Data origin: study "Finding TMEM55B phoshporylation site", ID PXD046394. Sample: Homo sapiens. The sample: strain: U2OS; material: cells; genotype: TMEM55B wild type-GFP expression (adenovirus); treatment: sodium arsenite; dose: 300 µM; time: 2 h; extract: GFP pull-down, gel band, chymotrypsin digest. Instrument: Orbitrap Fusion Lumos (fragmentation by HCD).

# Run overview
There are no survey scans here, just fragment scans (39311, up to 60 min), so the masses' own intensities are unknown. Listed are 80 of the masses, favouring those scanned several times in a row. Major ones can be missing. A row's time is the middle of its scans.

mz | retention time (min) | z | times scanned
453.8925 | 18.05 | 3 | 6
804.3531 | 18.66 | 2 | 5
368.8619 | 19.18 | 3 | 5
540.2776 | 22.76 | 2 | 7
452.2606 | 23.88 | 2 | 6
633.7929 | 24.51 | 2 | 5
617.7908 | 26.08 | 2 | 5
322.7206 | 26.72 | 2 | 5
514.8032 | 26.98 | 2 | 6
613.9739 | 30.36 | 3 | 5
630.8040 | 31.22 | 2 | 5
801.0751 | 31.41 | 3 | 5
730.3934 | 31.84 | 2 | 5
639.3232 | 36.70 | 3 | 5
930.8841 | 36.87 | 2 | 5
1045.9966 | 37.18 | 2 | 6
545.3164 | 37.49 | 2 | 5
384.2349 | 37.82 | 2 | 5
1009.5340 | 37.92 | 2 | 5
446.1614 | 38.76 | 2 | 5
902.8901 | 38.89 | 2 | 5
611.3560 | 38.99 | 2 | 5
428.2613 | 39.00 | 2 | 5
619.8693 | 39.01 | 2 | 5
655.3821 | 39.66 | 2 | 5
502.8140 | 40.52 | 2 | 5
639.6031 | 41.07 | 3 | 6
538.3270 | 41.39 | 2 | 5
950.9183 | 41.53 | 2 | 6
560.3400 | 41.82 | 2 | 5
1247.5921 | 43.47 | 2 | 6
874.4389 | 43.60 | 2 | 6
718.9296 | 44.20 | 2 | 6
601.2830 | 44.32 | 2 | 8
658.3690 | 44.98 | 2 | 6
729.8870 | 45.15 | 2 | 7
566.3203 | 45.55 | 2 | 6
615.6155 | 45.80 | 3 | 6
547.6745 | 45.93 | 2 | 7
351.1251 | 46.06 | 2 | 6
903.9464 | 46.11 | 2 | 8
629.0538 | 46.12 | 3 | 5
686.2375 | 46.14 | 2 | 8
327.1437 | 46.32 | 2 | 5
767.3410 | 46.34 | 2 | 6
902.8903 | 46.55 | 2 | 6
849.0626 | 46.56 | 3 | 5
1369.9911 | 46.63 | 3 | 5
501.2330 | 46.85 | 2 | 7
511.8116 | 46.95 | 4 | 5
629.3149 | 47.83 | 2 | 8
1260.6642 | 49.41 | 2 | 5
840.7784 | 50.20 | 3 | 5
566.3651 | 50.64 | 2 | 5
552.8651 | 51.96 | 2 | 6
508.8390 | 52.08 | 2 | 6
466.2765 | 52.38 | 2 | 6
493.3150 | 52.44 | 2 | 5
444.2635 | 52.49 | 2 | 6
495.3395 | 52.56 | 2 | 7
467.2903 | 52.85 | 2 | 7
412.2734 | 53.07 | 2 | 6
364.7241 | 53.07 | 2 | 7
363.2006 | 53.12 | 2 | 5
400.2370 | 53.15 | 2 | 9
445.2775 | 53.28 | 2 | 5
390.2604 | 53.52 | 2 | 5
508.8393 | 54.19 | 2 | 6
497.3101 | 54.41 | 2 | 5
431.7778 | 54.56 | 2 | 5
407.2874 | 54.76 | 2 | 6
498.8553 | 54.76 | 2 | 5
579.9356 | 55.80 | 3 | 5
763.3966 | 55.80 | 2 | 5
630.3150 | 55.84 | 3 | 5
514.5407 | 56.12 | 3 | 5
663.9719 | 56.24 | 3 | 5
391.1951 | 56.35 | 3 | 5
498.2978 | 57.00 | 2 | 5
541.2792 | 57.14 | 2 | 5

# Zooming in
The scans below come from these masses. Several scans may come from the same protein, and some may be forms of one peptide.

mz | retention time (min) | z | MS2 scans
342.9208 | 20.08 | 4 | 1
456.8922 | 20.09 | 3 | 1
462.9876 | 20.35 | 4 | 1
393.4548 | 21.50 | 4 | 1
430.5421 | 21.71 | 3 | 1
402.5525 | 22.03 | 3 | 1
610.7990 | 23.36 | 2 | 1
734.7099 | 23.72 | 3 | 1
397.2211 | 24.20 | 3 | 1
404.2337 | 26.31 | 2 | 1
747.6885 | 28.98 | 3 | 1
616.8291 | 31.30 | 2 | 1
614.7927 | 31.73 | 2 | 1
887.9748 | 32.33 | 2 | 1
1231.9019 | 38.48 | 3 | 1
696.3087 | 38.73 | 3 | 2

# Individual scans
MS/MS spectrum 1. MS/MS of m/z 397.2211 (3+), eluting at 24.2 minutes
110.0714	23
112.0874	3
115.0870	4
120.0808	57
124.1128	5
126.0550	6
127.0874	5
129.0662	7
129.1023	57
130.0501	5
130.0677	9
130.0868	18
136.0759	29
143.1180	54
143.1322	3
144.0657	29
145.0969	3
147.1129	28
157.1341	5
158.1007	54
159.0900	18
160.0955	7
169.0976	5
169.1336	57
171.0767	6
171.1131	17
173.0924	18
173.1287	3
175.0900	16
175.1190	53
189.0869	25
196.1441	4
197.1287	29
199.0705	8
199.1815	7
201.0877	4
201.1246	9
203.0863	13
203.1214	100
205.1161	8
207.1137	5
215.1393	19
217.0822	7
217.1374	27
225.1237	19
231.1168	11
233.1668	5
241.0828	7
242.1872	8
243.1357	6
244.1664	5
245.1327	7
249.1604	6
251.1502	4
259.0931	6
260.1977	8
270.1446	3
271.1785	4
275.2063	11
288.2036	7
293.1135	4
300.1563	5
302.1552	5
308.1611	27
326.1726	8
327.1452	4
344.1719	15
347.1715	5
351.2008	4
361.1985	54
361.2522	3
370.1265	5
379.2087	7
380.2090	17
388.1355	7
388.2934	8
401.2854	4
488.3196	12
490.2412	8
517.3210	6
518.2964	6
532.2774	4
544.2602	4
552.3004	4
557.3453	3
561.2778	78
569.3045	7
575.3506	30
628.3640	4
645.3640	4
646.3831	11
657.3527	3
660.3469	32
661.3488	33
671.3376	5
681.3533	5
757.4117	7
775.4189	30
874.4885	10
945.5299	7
Top candidate: LMAVEEELKK (highly likely)
Interpreted peaks: 129.1023 y1-H2O, 775.4189 y6, 147.1129 y1, 217.1374 a2, 130.0868 y1-NH3, 646.3831 y5, 275.2063 y2, 874.4885 y7, 388.2934 y3, 379.2087 y6-H2O++, 945.5299 y8, 757.4117 y6-H2O, 245.1327 b2, 628.3640 y5-H2O

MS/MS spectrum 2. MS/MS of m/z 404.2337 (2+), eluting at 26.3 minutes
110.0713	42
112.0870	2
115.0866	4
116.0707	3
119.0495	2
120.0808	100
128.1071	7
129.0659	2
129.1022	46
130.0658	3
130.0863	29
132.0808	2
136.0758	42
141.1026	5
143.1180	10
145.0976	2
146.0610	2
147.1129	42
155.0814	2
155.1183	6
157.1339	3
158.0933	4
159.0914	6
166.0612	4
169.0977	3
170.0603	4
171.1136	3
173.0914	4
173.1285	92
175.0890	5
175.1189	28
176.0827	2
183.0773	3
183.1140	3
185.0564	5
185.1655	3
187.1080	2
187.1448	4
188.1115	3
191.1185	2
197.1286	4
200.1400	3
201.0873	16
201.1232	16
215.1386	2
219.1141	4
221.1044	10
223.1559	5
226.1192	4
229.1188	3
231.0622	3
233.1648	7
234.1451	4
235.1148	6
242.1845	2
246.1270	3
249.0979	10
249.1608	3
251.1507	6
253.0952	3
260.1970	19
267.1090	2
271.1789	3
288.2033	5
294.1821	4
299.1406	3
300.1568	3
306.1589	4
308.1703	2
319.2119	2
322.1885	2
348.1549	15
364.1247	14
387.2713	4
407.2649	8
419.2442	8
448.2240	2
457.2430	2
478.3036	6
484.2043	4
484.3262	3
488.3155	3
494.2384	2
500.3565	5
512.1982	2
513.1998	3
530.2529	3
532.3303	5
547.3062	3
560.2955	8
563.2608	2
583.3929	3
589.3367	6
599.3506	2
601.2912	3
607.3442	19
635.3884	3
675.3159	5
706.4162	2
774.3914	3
Top candidate: TVEAFLK (almost certain)
Interpreted peaks: 120.0808 immonium F, 173.1285 a2, 129.1022 y1-H2O, 147.1129 y1, 130.0863 y1-NH3, 260.1970 y2, 607.3442 y5, 201.0873 internal EA, 201.1232 b2, 348.1549 internal EAF, 407.2649 y3, 478.3036 y4, 589.3367 y5-H2O, 173.0914 internal EA-CO, 219.1141 internal AF, 229.1188 internal VE, 300.1568 internal VEA, 183.0773 internal EA-H2O, 183.1140 b2-H2O, 242.1845 y2-H2O, 191.1185 internal AF-CO, 706.4162 y6

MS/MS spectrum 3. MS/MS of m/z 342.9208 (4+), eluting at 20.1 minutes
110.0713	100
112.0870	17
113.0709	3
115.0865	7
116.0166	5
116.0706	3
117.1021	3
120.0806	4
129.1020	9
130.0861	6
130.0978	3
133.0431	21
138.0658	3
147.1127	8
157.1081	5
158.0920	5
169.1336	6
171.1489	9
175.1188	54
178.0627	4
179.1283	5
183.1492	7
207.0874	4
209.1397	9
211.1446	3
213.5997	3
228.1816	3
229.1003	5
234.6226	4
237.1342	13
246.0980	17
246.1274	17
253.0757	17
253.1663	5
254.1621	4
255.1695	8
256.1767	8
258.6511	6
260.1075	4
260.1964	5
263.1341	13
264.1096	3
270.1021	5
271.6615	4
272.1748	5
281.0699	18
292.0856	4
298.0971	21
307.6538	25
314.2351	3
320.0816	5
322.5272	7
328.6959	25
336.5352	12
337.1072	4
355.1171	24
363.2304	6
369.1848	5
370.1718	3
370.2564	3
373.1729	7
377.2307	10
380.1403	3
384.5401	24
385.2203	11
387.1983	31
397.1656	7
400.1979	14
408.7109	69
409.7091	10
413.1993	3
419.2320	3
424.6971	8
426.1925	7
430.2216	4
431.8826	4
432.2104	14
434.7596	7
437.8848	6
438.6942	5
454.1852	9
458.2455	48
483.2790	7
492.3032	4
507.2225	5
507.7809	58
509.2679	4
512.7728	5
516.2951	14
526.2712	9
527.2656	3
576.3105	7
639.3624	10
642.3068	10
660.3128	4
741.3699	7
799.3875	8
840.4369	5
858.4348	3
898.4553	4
Top candidate: GC(cam)HVVC(cam)IRPDR (almost certain)
Interpreted peaks: 110.0713 immonium H, 408.7109 y6++, 507.7809 y8++, 175.1188 y1, 458.2455 y7++, 387.1983 y3, 328.6959 y5++, 384.5401 y9+++, 355.1171 b3, 133.0431 immonium C(cam), 298.0971 internal C(cam)H, 112.0870 immonium R-NH3, 400.1979 y6-NH3++, 237.1342 internal HV, 639.3624 y5-NH3, 526.2712 y4-NH3, 454.1852 b4, 209.1397 internal HV-CO, 799.3875 y6-NH3, 576.3105 y9++, 397.1656 internal C(cam)HV, 426.1925 a4, 437.8848 y10+++, 270.1021 internal C(cam)H-CO, 157.1081 y1-H2O, 158.0920 y1-NH3, 369.1848 y3-H2O, 178.0627 b3++, 337.1072 b3-H2O, 260.1075 internal VC(cam), 254.1621 internal RP, 898.4553 y7-NH3, 430.2216 internal C(cam)IR, 370.1718 y3-NH3

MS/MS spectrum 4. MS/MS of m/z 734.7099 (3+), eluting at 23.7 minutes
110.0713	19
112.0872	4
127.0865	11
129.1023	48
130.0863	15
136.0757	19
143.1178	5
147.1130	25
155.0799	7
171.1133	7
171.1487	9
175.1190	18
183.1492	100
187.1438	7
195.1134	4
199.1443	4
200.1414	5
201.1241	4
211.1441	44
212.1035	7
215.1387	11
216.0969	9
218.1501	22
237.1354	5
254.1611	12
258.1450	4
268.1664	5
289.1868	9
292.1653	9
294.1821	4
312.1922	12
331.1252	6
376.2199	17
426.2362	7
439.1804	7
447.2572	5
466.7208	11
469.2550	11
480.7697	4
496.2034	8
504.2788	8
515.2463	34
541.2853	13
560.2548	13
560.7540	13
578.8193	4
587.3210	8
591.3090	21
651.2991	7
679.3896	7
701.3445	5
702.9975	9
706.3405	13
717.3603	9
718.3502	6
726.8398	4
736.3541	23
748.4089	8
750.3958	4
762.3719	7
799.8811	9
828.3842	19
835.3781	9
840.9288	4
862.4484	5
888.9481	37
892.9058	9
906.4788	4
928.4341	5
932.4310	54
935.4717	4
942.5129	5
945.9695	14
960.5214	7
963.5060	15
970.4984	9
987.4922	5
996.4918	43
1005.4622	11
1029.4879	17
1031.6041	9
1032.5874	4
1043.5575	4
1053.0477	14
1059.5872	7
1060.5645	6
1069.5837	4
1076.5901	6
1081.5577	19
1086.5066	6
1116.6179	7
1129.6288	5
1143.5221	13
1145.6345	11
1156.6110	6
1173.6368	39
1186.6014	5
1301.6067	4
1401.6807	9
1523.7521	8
Top candidate: PLTNPRPPSVGGPPEDSGASAAK (highly likely)
Interpreted peaks: 183.1492 a2, 932.4310 y10, 129.1023 y1-H2O, 211.1441 b2, 996.4918 y21++, 1173.6368 b12, 888.9481 y19++, 515.2463 y11++, 147.1130 y1, 218.1501 y2, 591.3090 y7, 376.2199 y4, 1029.4879 y11, 130.0863 y1-NH3, 945.9695 y20++, 1053.0477 y22++, 1143.5221 y13, 706.3405 y8, 254.1611 internal PR, 312.1922 b3, 127.0865 internal GP-CO, 469.2550 internal TNPR, 215.1387 internal LT, 466.7208 y10++, 1031.6041 a10, 289.1868 y3, 216.0969 internal TN, 835.3781 y9, 504.2788 y6, 587.3210 b12++, 679.3896 b6, 762.3719 y17++, 1116.6179 b11, 1059.5872 b10, 187.1438 internal LT-CO, 439.1804 internal PPED, 212.1035 internal NP, 155.0799 internal GP, 960.5214 b9, 426.2362 b4, 1156.6110 b12-NH3, 331.1252 internal DSGA, 1086.5066 y12, 942.5129 b9-H2O, 447.2572 y5, 987.4922 y21-H2O++, 200.1414 y2-H2O, 195.1134 internal PP, 294.1821 b3-H2O, 480.7697 b9++, 112.0872 immonium R-NH3, 840.9288 b17-H2O++, 201.1241 y2-NH3

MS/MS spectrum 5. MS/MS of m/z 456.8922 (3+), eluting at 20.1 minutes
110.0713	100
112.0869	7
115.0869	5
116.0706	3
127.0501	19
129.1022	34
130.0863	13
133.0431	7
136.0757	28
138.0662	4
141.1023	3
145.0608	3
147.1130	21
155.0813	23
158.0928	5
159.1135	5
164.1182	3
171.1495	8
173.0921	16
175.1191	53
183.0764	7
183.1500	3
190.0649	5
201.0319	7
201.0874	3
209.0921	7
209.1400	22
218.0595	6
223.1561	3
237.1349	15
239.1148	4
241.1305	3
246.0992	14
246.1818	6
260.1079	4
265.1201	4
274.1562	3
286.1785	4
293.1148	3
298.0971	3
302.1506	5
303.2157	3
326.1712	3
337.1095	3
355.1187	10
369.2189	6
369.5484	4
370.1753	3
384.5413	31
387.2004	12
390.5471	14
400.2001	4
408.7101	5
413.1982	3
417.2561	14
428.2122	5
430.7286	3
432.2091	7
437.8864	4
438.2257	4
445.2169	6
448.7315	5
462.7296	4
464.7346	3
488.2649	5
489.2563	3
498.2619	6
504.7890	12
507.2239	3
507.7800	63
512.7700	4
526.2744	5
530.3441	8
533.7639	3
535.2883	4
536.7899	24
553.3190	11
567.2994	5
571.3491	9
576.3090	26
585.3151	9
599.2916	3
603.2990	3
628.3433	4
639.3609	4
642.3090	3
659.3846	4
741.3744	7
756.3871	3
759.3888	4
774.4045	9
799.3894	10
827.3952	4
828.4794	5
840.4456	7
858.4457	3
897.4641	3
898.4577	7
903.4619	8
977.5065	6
The same neutral mass as scan 3, in a different charge state and at about the same time. The peaks in common include scan 3's b3, y1, y3, y6++, y8++, y9++, y9+++ and y10+++.
Top candidate: GC(cam)HVVC(cam)IRPDR (almost certain)
Interpreted peaks: 110.0713 immonium H, 507.7800 y8++, 175.1191 y1, 384.5413 y9+++, 576.3090 y9++, 387.2004 y3, 355.1187 b3, 799.3894 y6-NH3, 112.0869 immonium R-NH3, 898.4577 y7-NH3, 133.0431 immonium C(cam), 218.0595 b2, 190.0649 a2, 567.2994 y9-H2O++, 408.7101 y6++, 158.0928 y1-NH3, 526.2744 y4-NH3, 437.8864 y10+++, 639.3609 y5-NH3, 400.2001 y6-NH3++, 337.1095 b3-H2O, 370.1753 y3-NH3

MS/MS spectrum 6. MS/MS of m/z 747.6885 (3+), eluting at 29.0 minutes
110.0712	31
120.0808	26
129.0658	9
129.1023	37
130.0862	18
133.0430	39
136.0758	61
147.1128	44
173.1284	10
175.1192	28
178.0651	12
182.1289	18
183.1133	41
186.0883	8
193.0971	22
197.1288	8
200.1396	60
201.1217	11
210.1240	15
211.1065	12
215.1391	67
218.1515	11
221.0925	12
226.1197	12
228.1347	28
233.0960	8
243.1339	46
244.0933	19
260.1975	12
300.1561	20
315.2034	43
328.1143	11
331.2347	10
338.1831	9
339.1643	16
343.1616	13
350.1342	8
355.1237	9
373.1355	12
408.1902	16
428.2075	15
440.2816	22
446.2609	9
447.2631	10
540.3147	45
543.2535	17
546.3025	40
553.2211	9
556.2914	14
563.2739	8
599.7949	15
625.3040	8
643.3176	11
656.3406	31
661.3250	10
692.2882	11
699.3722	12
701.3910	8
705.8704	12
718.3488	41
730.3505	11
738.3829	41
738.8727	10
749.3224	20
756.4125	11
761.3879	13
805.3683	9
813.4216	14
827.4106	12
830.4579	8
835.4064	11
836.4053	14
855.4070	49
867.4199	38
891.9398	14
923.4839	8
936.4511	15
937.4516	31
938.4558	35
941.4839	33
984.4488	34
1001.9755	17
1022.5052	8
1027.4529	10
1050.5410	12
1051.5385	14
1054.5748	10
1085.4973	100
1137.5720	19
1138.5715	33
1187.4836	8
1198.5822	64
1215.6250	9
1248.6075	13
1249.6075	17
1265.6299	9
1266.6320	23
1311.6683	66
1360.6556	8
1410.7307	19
Top candidate: TFGHLSLGQIC(cam)C(cam)PDDPQPAK (almost certain)
Interpreted peaks: 200.1396 y2-H2O, 540.3147 y5, 147.1128 y1, 315.2034 y3, 738.3829 b7-H2O, 133.0430 immonium C(cam), 867.4199 y8, 129.1023 y1-H2O, 941.4839 b9, 110.0712 immonium H, 120.0808 immonium F, 130.0862 y1-NH3, 813.4216 b8, 556.2914 b5, 328.1143 internal PDD, 643.3176 b6, 218.1515 y2, 756.4125 b7, 201.1217 y2-NH3, 1027.4529 y9, 1054.5748 b10, 338.1831 internal HLS, 1187.4836 y10, 625.3040 b6-H2O, 923.4839 b9-H2O

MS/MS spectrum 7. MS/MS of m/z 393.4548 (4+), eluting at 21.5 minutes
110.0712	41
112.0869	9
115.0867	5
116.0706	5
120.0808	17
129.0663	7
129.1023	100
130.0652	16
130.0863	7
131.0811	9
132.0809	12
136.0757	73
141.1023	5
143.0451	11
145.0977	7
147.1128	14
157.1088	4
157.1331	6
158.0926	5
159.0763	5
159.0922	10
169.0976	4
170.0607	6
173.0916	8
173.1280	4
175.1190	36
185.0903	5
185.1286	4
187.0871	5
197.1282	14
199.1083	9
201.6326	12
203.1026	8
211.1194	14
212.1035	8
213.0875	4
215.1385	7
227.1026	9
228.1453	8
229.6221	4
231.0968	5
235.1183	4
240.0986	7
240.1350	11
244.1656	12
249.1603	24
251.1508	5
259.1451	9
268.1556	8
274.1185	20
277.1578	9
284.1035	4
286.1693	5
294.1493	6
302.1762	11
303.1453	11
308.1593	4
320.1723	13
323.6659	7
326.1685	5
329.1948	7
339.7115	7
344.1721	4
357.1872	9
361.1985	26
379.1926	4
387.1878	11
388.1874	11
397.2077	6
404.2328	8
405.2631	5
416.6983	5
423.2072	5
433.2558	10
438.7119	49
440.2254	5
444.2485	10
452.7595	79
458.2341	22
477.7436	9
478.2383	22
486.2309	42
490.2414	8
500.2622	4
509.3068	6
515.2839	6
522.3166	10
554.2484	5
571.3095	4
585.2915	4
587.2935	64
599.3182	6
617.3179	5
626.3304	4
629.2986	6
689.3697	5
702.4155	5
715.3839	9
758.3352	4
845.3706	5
Top candidate: AREELQEKPEWR (almost certain)
Interpreted peaks: 587.2935 y4, 486.2309 b4, 175.1190 y1, 361.1985 y2, 478.2383 y7-NH3++, 458.2341 a4, 211.1194 b2-NH3, 159.0922 immonium W, 715.3839 y5, 477.7436 y7-H2O++, 112.0869 immonium R-NH3, 357.1872 b3, 228.1453 b2, 490.2414 y3, 329.1948 a3, 599.3182 b5, 294.1493 y4++, 158.0926 y1-NH3, 344.1721 y2-NH3, 157.1088 y1-H2O

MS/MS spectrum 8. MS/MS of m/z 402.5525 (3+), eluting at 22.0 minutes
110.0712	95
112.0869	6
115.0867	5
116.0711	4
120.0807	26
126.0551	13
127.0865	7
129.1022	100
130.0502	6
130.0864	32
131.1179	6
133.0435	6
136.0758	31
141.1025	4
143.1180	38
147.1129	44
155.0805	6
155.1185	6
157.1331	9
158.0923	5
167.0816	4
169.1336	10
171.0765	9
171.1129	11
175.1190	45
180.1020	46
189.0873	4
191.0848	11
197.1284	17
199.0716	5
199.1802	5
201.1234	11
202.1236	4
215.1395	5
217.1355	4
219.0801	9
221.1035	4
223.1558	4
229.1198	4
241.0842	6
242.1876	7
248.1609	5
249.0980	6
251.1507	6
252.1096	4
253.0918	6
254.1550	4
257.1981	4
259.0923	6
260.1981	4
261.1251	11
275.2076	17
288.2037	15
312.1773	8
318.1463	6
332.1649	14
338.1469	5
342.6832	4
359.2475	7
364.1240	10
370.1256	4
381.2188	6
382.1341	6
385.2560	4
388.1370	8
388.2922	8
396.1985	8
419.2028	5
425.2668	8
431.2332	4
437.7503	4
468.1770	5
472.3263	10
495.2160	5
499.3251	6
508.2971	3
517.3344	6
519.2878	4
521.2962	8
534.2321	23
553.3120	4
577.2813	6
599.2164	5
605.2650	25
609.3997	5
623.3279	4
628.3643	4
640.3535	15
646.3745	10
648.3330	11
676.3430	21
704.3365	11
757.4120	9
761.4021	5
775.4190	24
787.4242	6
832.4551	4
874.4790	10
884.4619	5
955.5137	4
Against scan 1, this peptide measures about 15.99 Da heavier. Shared peaks include scan 1's y1, y2, y3, y5, y6 and y7. Moved by the same mass: that scan's b2 to 261.1251.
Top candidate: LM(ox)AVEEELKK (highly likely)
Interpreted peaks: 129.1022 y1-H2O, 147.1129 y1, 130.0864 y1-NH3, 775.4190 y6, 197.1284 b2-CH4SO, 275.2076 y2, 332.1649 b3, 261.1251 b2, 874.4790 y7, 646.3745 y5, 757.4120 y6-H2O, 388.2922 y3, 517.3344 y4, 499.3251 y4-H2O, 381.2188 precursor-CH4SO+++, 628.3643 y5-H2O, 437.7503 y7++, 257.1981 y2-H2O, 431.2332 b4

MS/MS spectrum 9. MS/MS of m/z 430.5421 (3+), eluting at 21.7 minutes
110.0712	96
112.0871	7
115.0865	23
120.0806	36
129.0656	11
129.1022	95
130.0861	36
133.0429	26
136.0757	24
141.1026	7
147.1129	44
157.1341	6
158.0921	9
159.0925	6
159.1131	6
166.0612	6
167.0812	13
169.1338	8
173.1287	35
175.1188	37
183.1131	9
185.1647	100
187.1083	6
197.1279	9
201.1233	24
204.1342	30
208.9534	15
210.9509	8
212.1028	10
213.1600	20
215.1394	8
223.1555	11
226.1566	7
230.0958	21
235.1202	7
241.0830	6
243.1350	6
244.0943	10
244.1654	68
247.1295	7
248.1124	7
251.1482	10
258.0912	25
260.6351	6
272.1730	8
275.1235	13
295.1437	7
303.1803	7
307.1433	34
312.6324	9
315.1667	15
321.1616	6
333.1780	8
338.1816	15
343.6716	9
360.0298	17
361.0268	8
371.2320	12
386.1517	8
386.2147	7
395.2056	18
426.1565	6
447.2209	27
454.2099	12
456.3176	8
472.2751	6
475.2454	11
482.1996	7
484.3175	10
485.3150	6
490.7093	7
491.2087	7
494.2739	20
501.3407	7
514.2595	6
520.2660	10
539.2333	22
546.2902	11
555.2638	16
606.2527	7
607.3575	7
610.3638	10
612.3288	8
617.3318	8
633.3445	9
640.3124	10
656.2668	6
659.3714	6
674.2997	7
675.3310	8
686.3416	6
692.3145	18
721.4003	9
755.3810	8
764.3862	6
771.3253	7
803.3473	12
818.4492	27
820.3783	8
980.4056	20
Top candidate: VLPC(cam)QHTFC(cam)K (almost certain)
Interpreted peaks: 185.1647 a2, 110.0712 immonium H, 129.1022 y1-H2O, 147.1129 y1, 130.0861 y1-NH3, 120.0806 immonium F, 307.1433 y2, 133.0429 immonium C(cam), 539.2333 y8++, 980.4056 y7, 213.1600 b2, 692.3145 y5, 555.2638 y4, 454.2099 y3, 803.3473 y6-NH3, 820.3783 y6, 386.1517 internal PC(cam)Q, 491.2087 y7++ M+1, 490.7093 y7++, 771.3253 internal PC(cam)QHTF, 674.2997 y5-H2O, 482.1996 y7-NH3++, 426.1565 internal C(cam)QH

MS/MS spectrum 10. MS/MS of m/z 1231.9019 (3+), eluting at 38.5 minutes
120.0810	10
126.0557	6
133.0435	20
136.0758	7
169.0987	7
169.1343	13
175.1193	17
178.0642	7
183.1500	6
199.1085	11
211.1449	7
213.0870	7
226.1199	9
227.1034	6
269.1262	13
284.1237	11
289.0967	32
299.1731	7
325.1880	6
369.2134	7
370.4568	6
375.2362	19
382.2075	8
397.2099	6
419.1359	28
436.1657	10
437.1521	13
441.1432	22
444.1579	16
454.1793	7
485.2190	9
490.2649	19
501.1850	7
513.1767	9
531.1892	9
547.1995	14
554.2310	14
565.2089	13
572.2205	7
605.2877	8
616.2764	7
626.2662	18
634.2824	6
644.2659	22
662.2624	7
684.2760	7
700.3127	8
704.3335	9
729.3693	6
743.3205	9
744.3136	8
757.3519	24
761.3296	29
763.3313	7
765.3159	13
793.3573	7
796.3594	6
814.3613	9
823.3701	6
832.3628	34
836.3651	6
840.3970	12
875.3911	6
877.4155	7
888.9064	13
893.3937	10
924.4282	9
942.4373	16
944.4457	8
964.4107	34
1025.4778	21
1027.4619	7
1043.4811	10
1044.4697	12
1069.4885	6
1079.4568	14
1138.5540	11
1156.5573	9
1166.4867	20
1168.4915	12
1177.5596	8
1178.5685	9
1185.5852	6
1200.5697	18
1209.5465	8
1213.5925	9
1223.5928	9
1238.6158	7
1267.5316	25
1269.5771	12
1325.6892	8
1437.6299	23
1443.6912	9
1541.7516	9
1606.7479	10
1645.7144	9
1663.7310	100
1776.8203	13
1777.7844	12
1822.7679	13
Top candidate: EFC(cam)QPVPAC(cam)DSILGQTLLPEGLTSDAQC(cam)DDSLR with an M+1 precursor (almost certain)
Interpreted peaks: 1663.7310 y15, 832.3628 y15++, 964.4107 y8, 289.0967 internal C(cam)Q, 761.3296 b6, 419.1359 b3-H2O, 1267.5316 y11, 1437.6299 y13, 1166.4867 y10, 133.0435 immonium C(cam), 490.2649 y4, 375.2362 y3, 175.1193 y1, 444.1579 internal PAC(cam)D, 1079.4568 y9, 547.1995 b4-H2O, 1776.8203 y16, 565.2089 b4, 765.3159 y6, 888.9064 y16++, 437.1521 b3, 199.1085 internal PE-CO, 284.1237 internal PEG, 893.3937 y7, 436.1657 internal FC(cam)Q, 120.0810 immonium F, 485.2190 internal C(cam)QPV, 1645.7144 y15-H2O, 226.1199 internal QP, 531.1892 internal PAC(cam)DS, 743.3205 b6-H2O, 605.2877 y5, 744.3136 b6-NH3, 169.0987 internal PA, 299.1731 internal LGQ, 211.1449 internal LP, 662.2624 b5, 823.3701 y15-H2O++, 325.1880 internal QPV, 227.1034 internal PE, 397.2099 internal LPEG, 183.1500 internal LP-CO

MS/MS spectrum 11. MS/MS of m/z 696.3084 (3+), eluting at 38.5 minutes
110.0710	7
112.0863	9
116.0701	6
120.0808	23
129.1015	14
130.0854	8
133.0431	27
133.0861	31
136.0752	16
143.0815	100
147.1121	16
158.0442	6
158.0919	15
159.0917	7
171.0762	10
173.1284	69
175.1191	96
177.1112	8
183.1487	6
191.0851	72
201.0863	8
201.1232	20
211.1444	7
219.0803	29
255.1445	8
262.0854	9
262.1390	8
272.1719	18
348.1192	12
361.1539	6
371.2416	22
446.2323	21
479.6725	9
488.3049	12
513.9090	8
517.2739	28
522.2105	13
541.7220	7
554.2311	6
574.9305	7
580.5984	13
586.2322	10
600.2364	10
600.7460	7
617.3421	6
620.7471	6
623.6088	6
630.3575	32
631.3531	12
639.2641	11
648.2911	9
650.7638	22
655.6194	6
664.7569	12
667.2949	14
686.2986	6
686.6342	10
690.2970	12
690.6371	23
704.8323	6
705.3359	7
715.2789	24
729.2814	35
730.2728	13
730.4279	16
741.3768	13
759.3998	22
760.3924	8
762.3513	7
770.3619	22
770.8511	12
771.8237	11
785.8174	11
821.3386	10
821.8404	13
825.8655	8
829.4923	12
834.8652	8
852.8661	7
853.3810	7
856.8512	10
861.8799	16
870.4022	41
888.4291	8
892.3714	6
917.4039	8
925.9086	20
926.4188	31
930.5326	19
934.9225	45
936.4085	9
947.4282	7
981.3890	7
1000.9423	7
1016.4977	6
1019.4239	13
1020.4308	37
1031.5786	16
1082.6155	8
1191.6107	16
Top candidate: unknown

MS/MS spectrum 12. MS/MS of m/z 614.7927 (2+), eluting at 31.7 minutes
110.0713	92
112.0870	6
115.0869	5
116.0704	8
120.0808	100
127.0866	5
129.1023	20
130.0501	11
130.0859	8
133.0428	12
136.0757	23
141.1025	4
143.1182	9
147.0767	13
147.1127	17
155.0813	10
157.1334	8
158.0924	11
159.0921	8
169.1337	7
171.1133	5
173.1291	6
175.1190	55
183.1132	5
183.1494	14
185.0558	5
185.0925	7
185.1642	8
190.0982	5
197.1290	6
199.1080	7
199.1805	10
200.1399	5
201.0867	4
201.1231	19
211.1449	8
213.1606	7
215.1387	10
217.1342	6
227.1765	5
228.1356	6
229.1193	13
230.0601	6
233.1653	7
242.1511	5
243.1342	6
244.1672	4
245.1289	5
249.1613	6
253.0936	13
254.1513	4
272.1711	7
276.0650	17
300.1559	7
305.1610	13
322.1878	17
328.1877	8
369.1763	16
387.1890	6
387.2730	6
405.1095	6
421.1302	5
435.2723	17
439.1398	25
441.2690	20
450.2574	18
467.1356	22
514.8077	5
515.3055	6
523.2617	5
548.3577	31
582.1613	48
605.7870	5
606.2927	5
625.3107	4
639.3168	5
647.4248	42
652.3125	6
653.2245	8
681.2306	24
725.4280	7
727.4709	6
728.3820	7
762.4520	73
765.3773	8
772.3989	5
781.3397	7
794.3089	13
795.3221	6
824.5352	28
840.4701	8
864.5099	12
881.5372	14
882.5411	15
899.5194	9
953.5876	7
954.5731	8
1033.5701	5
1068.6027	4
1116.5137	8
Top candidate: C(pyrocam)GEHDVLIFR (more likely than not)
Interpreted peaks: 120.0808 immonium F, 110.0713 immonium H, 762.4520 y6, 175.1190 y1, 582.1613 b5, 647.4248 y5, 548.3577 y4, 439.1398 a4, 681.2306 b6, 467.1356 b4, 441.2690 internal DVLI, 450.2574 y7++, 322.1878 y2, 435.2723 y3, 305.1610 y2-NH3, 794.3089 b7, 253.0936 internal HD, 158.0924 y1-NH3, 199.1805 internal LI-CO, 899.5194 y7, 328.1877 internal DVL, 185.1642 internal VL-CO, 213.1606 internal VL, 112.0870 immonium R-NH3, 227.1765 internal LI, 606.2927 precursor-H2O++ M+1, 605.7870 precursor-H2O++

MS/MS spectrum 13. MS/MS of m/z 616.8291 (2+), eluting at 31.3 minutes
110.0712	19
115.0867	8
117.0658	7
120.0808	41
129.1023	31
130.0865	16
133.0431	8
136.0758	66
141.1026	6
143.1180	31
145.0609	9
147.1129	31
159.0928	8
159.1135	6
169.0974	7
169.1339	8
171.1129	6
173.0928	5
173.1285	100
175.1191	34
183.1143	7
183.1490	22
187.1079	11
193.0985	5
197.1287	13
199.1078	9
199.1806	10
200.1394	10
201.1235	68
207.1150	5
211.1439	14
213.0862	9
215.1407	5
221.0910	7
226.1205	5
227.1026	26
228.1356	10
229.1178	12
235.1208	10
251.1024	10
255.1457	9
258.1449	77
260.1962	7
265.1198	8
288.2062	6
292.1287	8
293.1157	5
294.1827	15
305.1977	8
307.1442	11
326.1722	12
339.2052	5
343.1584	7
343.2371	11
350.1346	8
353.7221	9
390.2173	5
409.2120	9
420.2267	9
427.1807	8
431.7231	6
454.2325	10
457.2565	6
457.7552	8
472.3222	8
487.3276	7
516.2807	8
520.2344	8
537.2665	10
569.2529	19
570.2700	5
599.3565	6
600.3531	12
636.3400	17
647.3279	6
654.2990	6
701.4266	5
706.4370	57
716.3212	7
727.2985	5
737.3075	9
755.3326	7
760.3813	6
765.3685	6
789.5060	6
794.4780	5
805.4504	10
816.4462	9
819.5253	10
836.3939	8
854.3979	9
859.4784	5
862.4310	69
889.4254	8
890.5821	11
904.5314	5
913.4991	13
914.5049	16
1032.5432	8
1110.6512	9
Top candidate: SIGIPEVQDFK (almost certain)
Interpreted peaks: 173.1285 a2, 258.1449 b3, 862.4310 y7, 201.1235 b2, 120.0808 immonium F, 147.1129 y1, 129.1023 y1-H2O, 569.2529 internal PEVQD, 636.3400 y5, 130.0865 y1-NH3, 294.1827 y2, 326.1722 internal PEV, 454.2325 internal PEVQ, 537.2665 y4, 409.2120 y3, 1032.5432 y9, 520.2344 y4-NH3, 716.3212 internal PEVQDF, 183.1143 b2-H2O, 343.1584 internal VQD, 765.3685 y6, 431.7231 y7++

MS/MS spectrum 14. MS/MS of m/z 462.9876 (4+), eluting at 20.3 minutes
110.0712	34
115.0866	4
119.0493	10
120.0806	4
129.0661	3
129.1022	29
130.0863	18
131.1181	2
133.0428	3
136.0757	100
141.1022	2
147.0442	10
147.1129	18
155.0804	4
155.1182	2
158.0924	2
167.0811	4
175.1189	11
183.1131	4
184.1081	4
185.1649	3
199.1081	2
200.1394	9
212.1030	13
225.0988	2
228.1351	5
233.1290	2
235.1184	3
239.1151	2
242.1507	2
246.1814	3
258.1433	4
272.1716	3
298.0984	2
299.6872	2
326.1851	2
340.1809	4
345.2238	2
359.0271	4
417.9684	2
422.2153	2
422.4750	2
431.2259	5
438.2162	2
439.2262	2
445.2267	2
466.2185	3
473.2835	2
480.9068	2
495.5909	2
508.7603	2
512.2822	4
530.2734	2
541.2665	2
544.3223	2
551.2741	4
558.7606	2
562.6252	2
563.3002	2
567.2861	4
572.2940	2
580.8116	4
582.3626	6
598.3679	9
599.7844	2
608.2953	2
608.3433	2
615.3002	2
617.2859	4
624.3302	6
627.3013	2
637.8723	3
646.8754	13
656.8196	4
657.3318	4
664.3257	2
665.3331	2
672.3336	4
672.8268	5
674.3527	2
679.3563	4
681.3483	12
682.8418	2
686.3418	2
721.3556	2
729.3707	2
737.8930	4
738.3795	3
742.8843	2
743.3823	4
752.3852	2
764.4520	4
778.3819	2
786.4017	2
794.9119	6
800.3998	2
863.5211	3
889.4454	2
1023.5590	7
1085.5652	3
Top candidate: YPNLNSHC(cam)VRPHQVK (almost certain)
Interpreted peaks: 136.0757 immonium Y, 110.0712 immonium H, 129.1022 y1-H2O, 147.1129 y1, 130.0863 y1-NH3, 212.1030 internal PN, 681.3483 y11++, 200.1394 internal NL-CO, 1023.5590 y8, 624.3302 y10++, 794.9119 y13++, 672.8268 y11-NH3++, 228.1351 internal NL, 672.3336 y11-H2O++, 580.8116 y9++, 512.2822 y8++, 737.8930 y12++, 184.1081 internal PN-CO, 764.4520 y6, 246.1814 y2, 133.0428 immonium C(cam), 863.5211 y7, 235.1184 internal PH, 572.2940 y9-NH3++, 608.3433 y5, 786.4017 y13-NH3++, 562.6252 y14+++, 729.3707 y12-NH3++, 298.0984 internal HC(cam), 530.2734 y13+++, 233.1290 a2, 225.0988 internal SH

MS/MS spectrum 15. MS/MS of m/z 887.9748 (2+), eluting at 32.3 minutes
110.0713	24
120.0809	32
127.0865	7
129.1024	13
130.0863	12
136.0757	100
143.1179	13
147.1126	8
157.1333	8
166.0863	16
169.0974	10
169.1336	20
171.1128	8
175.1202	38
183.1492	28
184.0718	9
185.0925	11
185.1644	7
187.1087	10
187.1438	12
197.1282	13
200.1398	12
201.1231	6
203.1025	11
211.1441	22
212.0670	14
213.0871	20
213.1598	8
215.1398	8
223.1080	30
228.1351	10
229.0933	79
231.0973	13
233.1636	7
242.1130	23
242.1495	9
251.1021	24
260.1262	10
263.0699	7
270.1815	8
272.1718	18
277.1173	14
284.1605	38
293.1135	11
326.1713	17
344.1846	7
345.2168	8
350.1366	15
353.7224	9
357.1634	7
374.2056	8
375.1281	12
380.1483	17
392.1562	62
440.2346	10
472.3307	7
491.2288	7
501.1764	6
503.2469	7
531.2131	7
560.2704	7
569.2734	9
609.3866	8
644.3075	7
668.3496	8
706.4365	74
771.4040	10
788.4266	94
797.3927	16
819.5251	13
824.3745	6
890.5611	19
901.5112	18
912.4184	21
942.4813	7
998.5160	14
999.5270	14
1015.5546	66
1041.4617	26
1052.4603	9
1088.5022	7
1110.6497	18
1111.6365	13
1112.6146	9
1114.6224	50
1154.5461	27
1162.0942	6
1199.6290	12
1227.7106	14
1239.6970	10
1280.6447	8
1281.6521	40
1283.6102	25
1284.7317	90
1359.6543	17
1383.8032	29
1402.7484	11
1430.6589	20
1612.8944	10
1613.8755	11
Top candidate: NNYVGLVNIPTASVTGR (almost certain)
Interpreted peaks: 136.0757 immonium Y, 788.4266 y8, 1284.7317 y13, 229.0933 b2, 1015.5546 y10, 392.1562 b3, 1114.6224 y11, 175.1202 y1, 1383.8032 y14, 242.1130 internal TAS-H2O, 901.5112 y9, 999.5270 y10-NH3 M+1, 998.5160 y10-NH3, 212.0670 b2-NH3, 1227.7106 y12, 375.1281 b3-NH3, 260.1262 internal TAS, 771.4040 y8-NH3, 270.1815 internal VGL, 644.3075 b6-NH3, 491.2288 b4, 531.2131 b5-NH3
Likely interfering peptide: ETIFELEDEVEQHR (2+, m/z 887.42): 231.0973 b2, 344.1846 b3, 440.2346 y3, 668.3496 y5, 797.3927 y6, 912.4184 y7, 1041.4617 y8, 1154.5461 y9, 1430.6589 y11

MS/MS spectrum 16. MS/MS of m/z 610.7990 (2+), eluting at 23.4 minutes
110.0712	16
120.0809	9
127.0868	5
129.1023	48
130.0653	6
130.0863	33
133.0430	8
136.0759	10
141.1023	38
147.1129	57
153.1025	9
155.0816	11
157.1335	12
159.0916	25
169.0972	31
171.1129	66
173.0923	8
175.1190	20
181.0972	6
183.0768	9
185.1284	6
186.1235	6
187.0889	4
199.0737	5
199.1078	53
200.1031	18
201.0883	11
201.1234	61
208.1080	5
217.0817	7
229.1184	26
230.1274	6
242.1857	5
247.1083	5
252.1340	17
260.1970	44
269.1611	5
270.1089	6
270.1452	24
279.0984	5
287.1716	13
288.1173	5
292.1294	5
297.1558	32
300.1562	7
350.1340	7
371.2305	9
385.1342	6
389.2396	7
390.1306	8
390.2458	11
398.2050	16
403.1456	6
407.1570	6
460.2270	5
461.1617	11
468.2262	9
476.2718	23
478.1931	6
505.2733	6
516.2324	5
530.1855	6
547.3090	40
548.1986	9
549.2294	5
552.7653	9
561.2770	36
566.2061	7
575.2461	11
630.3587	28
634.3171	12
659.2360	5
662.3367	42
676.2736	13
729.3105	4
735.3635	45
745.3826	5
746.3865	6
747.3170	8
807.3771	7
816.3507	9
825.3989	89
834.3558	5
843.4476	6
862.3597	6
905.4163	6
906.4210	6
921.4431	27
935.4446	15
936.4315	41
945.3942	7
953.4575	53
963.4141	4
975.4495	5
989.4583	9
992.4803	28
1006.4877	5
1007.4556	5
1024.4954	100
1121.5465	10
Top candidate: DIAWTEDSKR (almost certain)
Interpreted peaks: 201.1234 a2, 735.3635 y6, 992.4803 y8, 921.4431 y7, 229.1184 b2, 159.0916 immonium W, 175.1190 y1, 634.3171 y5, 390.2458 y3, 468.2262 b4-H2O, 300.1562 b3, 505.2733 y4, 975.4495 y8-NH3

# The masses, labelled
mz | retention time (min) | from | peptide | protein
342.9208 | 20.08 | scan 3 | GC(cam)HVVC(cam)IRPDR | TTPAL
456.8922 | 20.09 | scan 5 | GC(cam)HVVC(cam)IRPDR | TTPAL
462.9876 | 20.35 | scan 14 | YPNLNSHC(cam)VRPHQVK | MICAL2
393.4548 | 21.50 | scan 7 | AREELQEKPEWR | TTPAL
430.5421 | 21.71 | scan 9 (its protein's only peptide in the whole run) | VLPC(cam)QHTFC(cam)K | SH3RF1 (or a close relative) (rests on one peptide)
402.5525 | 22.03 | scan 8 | LM(ox)AVEEELKK | RASAL2
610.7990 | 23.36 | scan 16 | DIAWTEDSKR | WDR1
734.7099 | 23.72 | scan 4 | PLTNPRPPSVGGPPEDSGASAAK | -
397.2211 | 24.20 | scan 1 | LMAVEEELKK | RASAL2
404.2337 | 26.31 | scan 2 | TVEAFLK | EIF2B2 (or a close relative)
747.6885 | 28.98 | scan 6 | TFGHLSLGQIC(cam)C(cam)PDDPQPAK | MACF1
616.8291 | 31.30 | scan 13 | SIGIPEVQDFK | MACF1
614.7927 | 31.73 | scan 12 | C(pyrocam)GEHDVLIFR (uncertain) | RASAL2, if the peptide is right
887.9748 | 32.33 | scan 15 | NNYVGLVNIPTASVTGR | RASAL2
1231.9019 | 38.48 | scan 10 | EFC(cam)QPVPAC(cam)DSILGQTLLPEGLTSDAQC(cam)DDSLR with an M+1 precursor | TTPAL
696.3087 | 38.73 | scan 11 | not assigned | -

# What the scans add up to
- Scans 1, 8 and 15: 2 peptides of Ras GTPase-activating protein nGAP (RASAL2, Q9UJF2). These scans cover residues 244-260 and 1057-1066 of its 1139 residues. Scan 12 may belong here too.
- Scans 3, 5, 7 and 10: 3 peptides of Alpha-tocopherol transfer protein-like (TTPAL, Q9BTX7). These scans cover residues 43-54, 140-150 and 300-332 of its 342 residues.
- Scans 6 and 13: 2 peptides of Microtubule-actin cross-linking factor 1, isoforms 6/7 (MACF1, O94854). These scans cover residues 200-210 and 385-404 of its 3515 residues.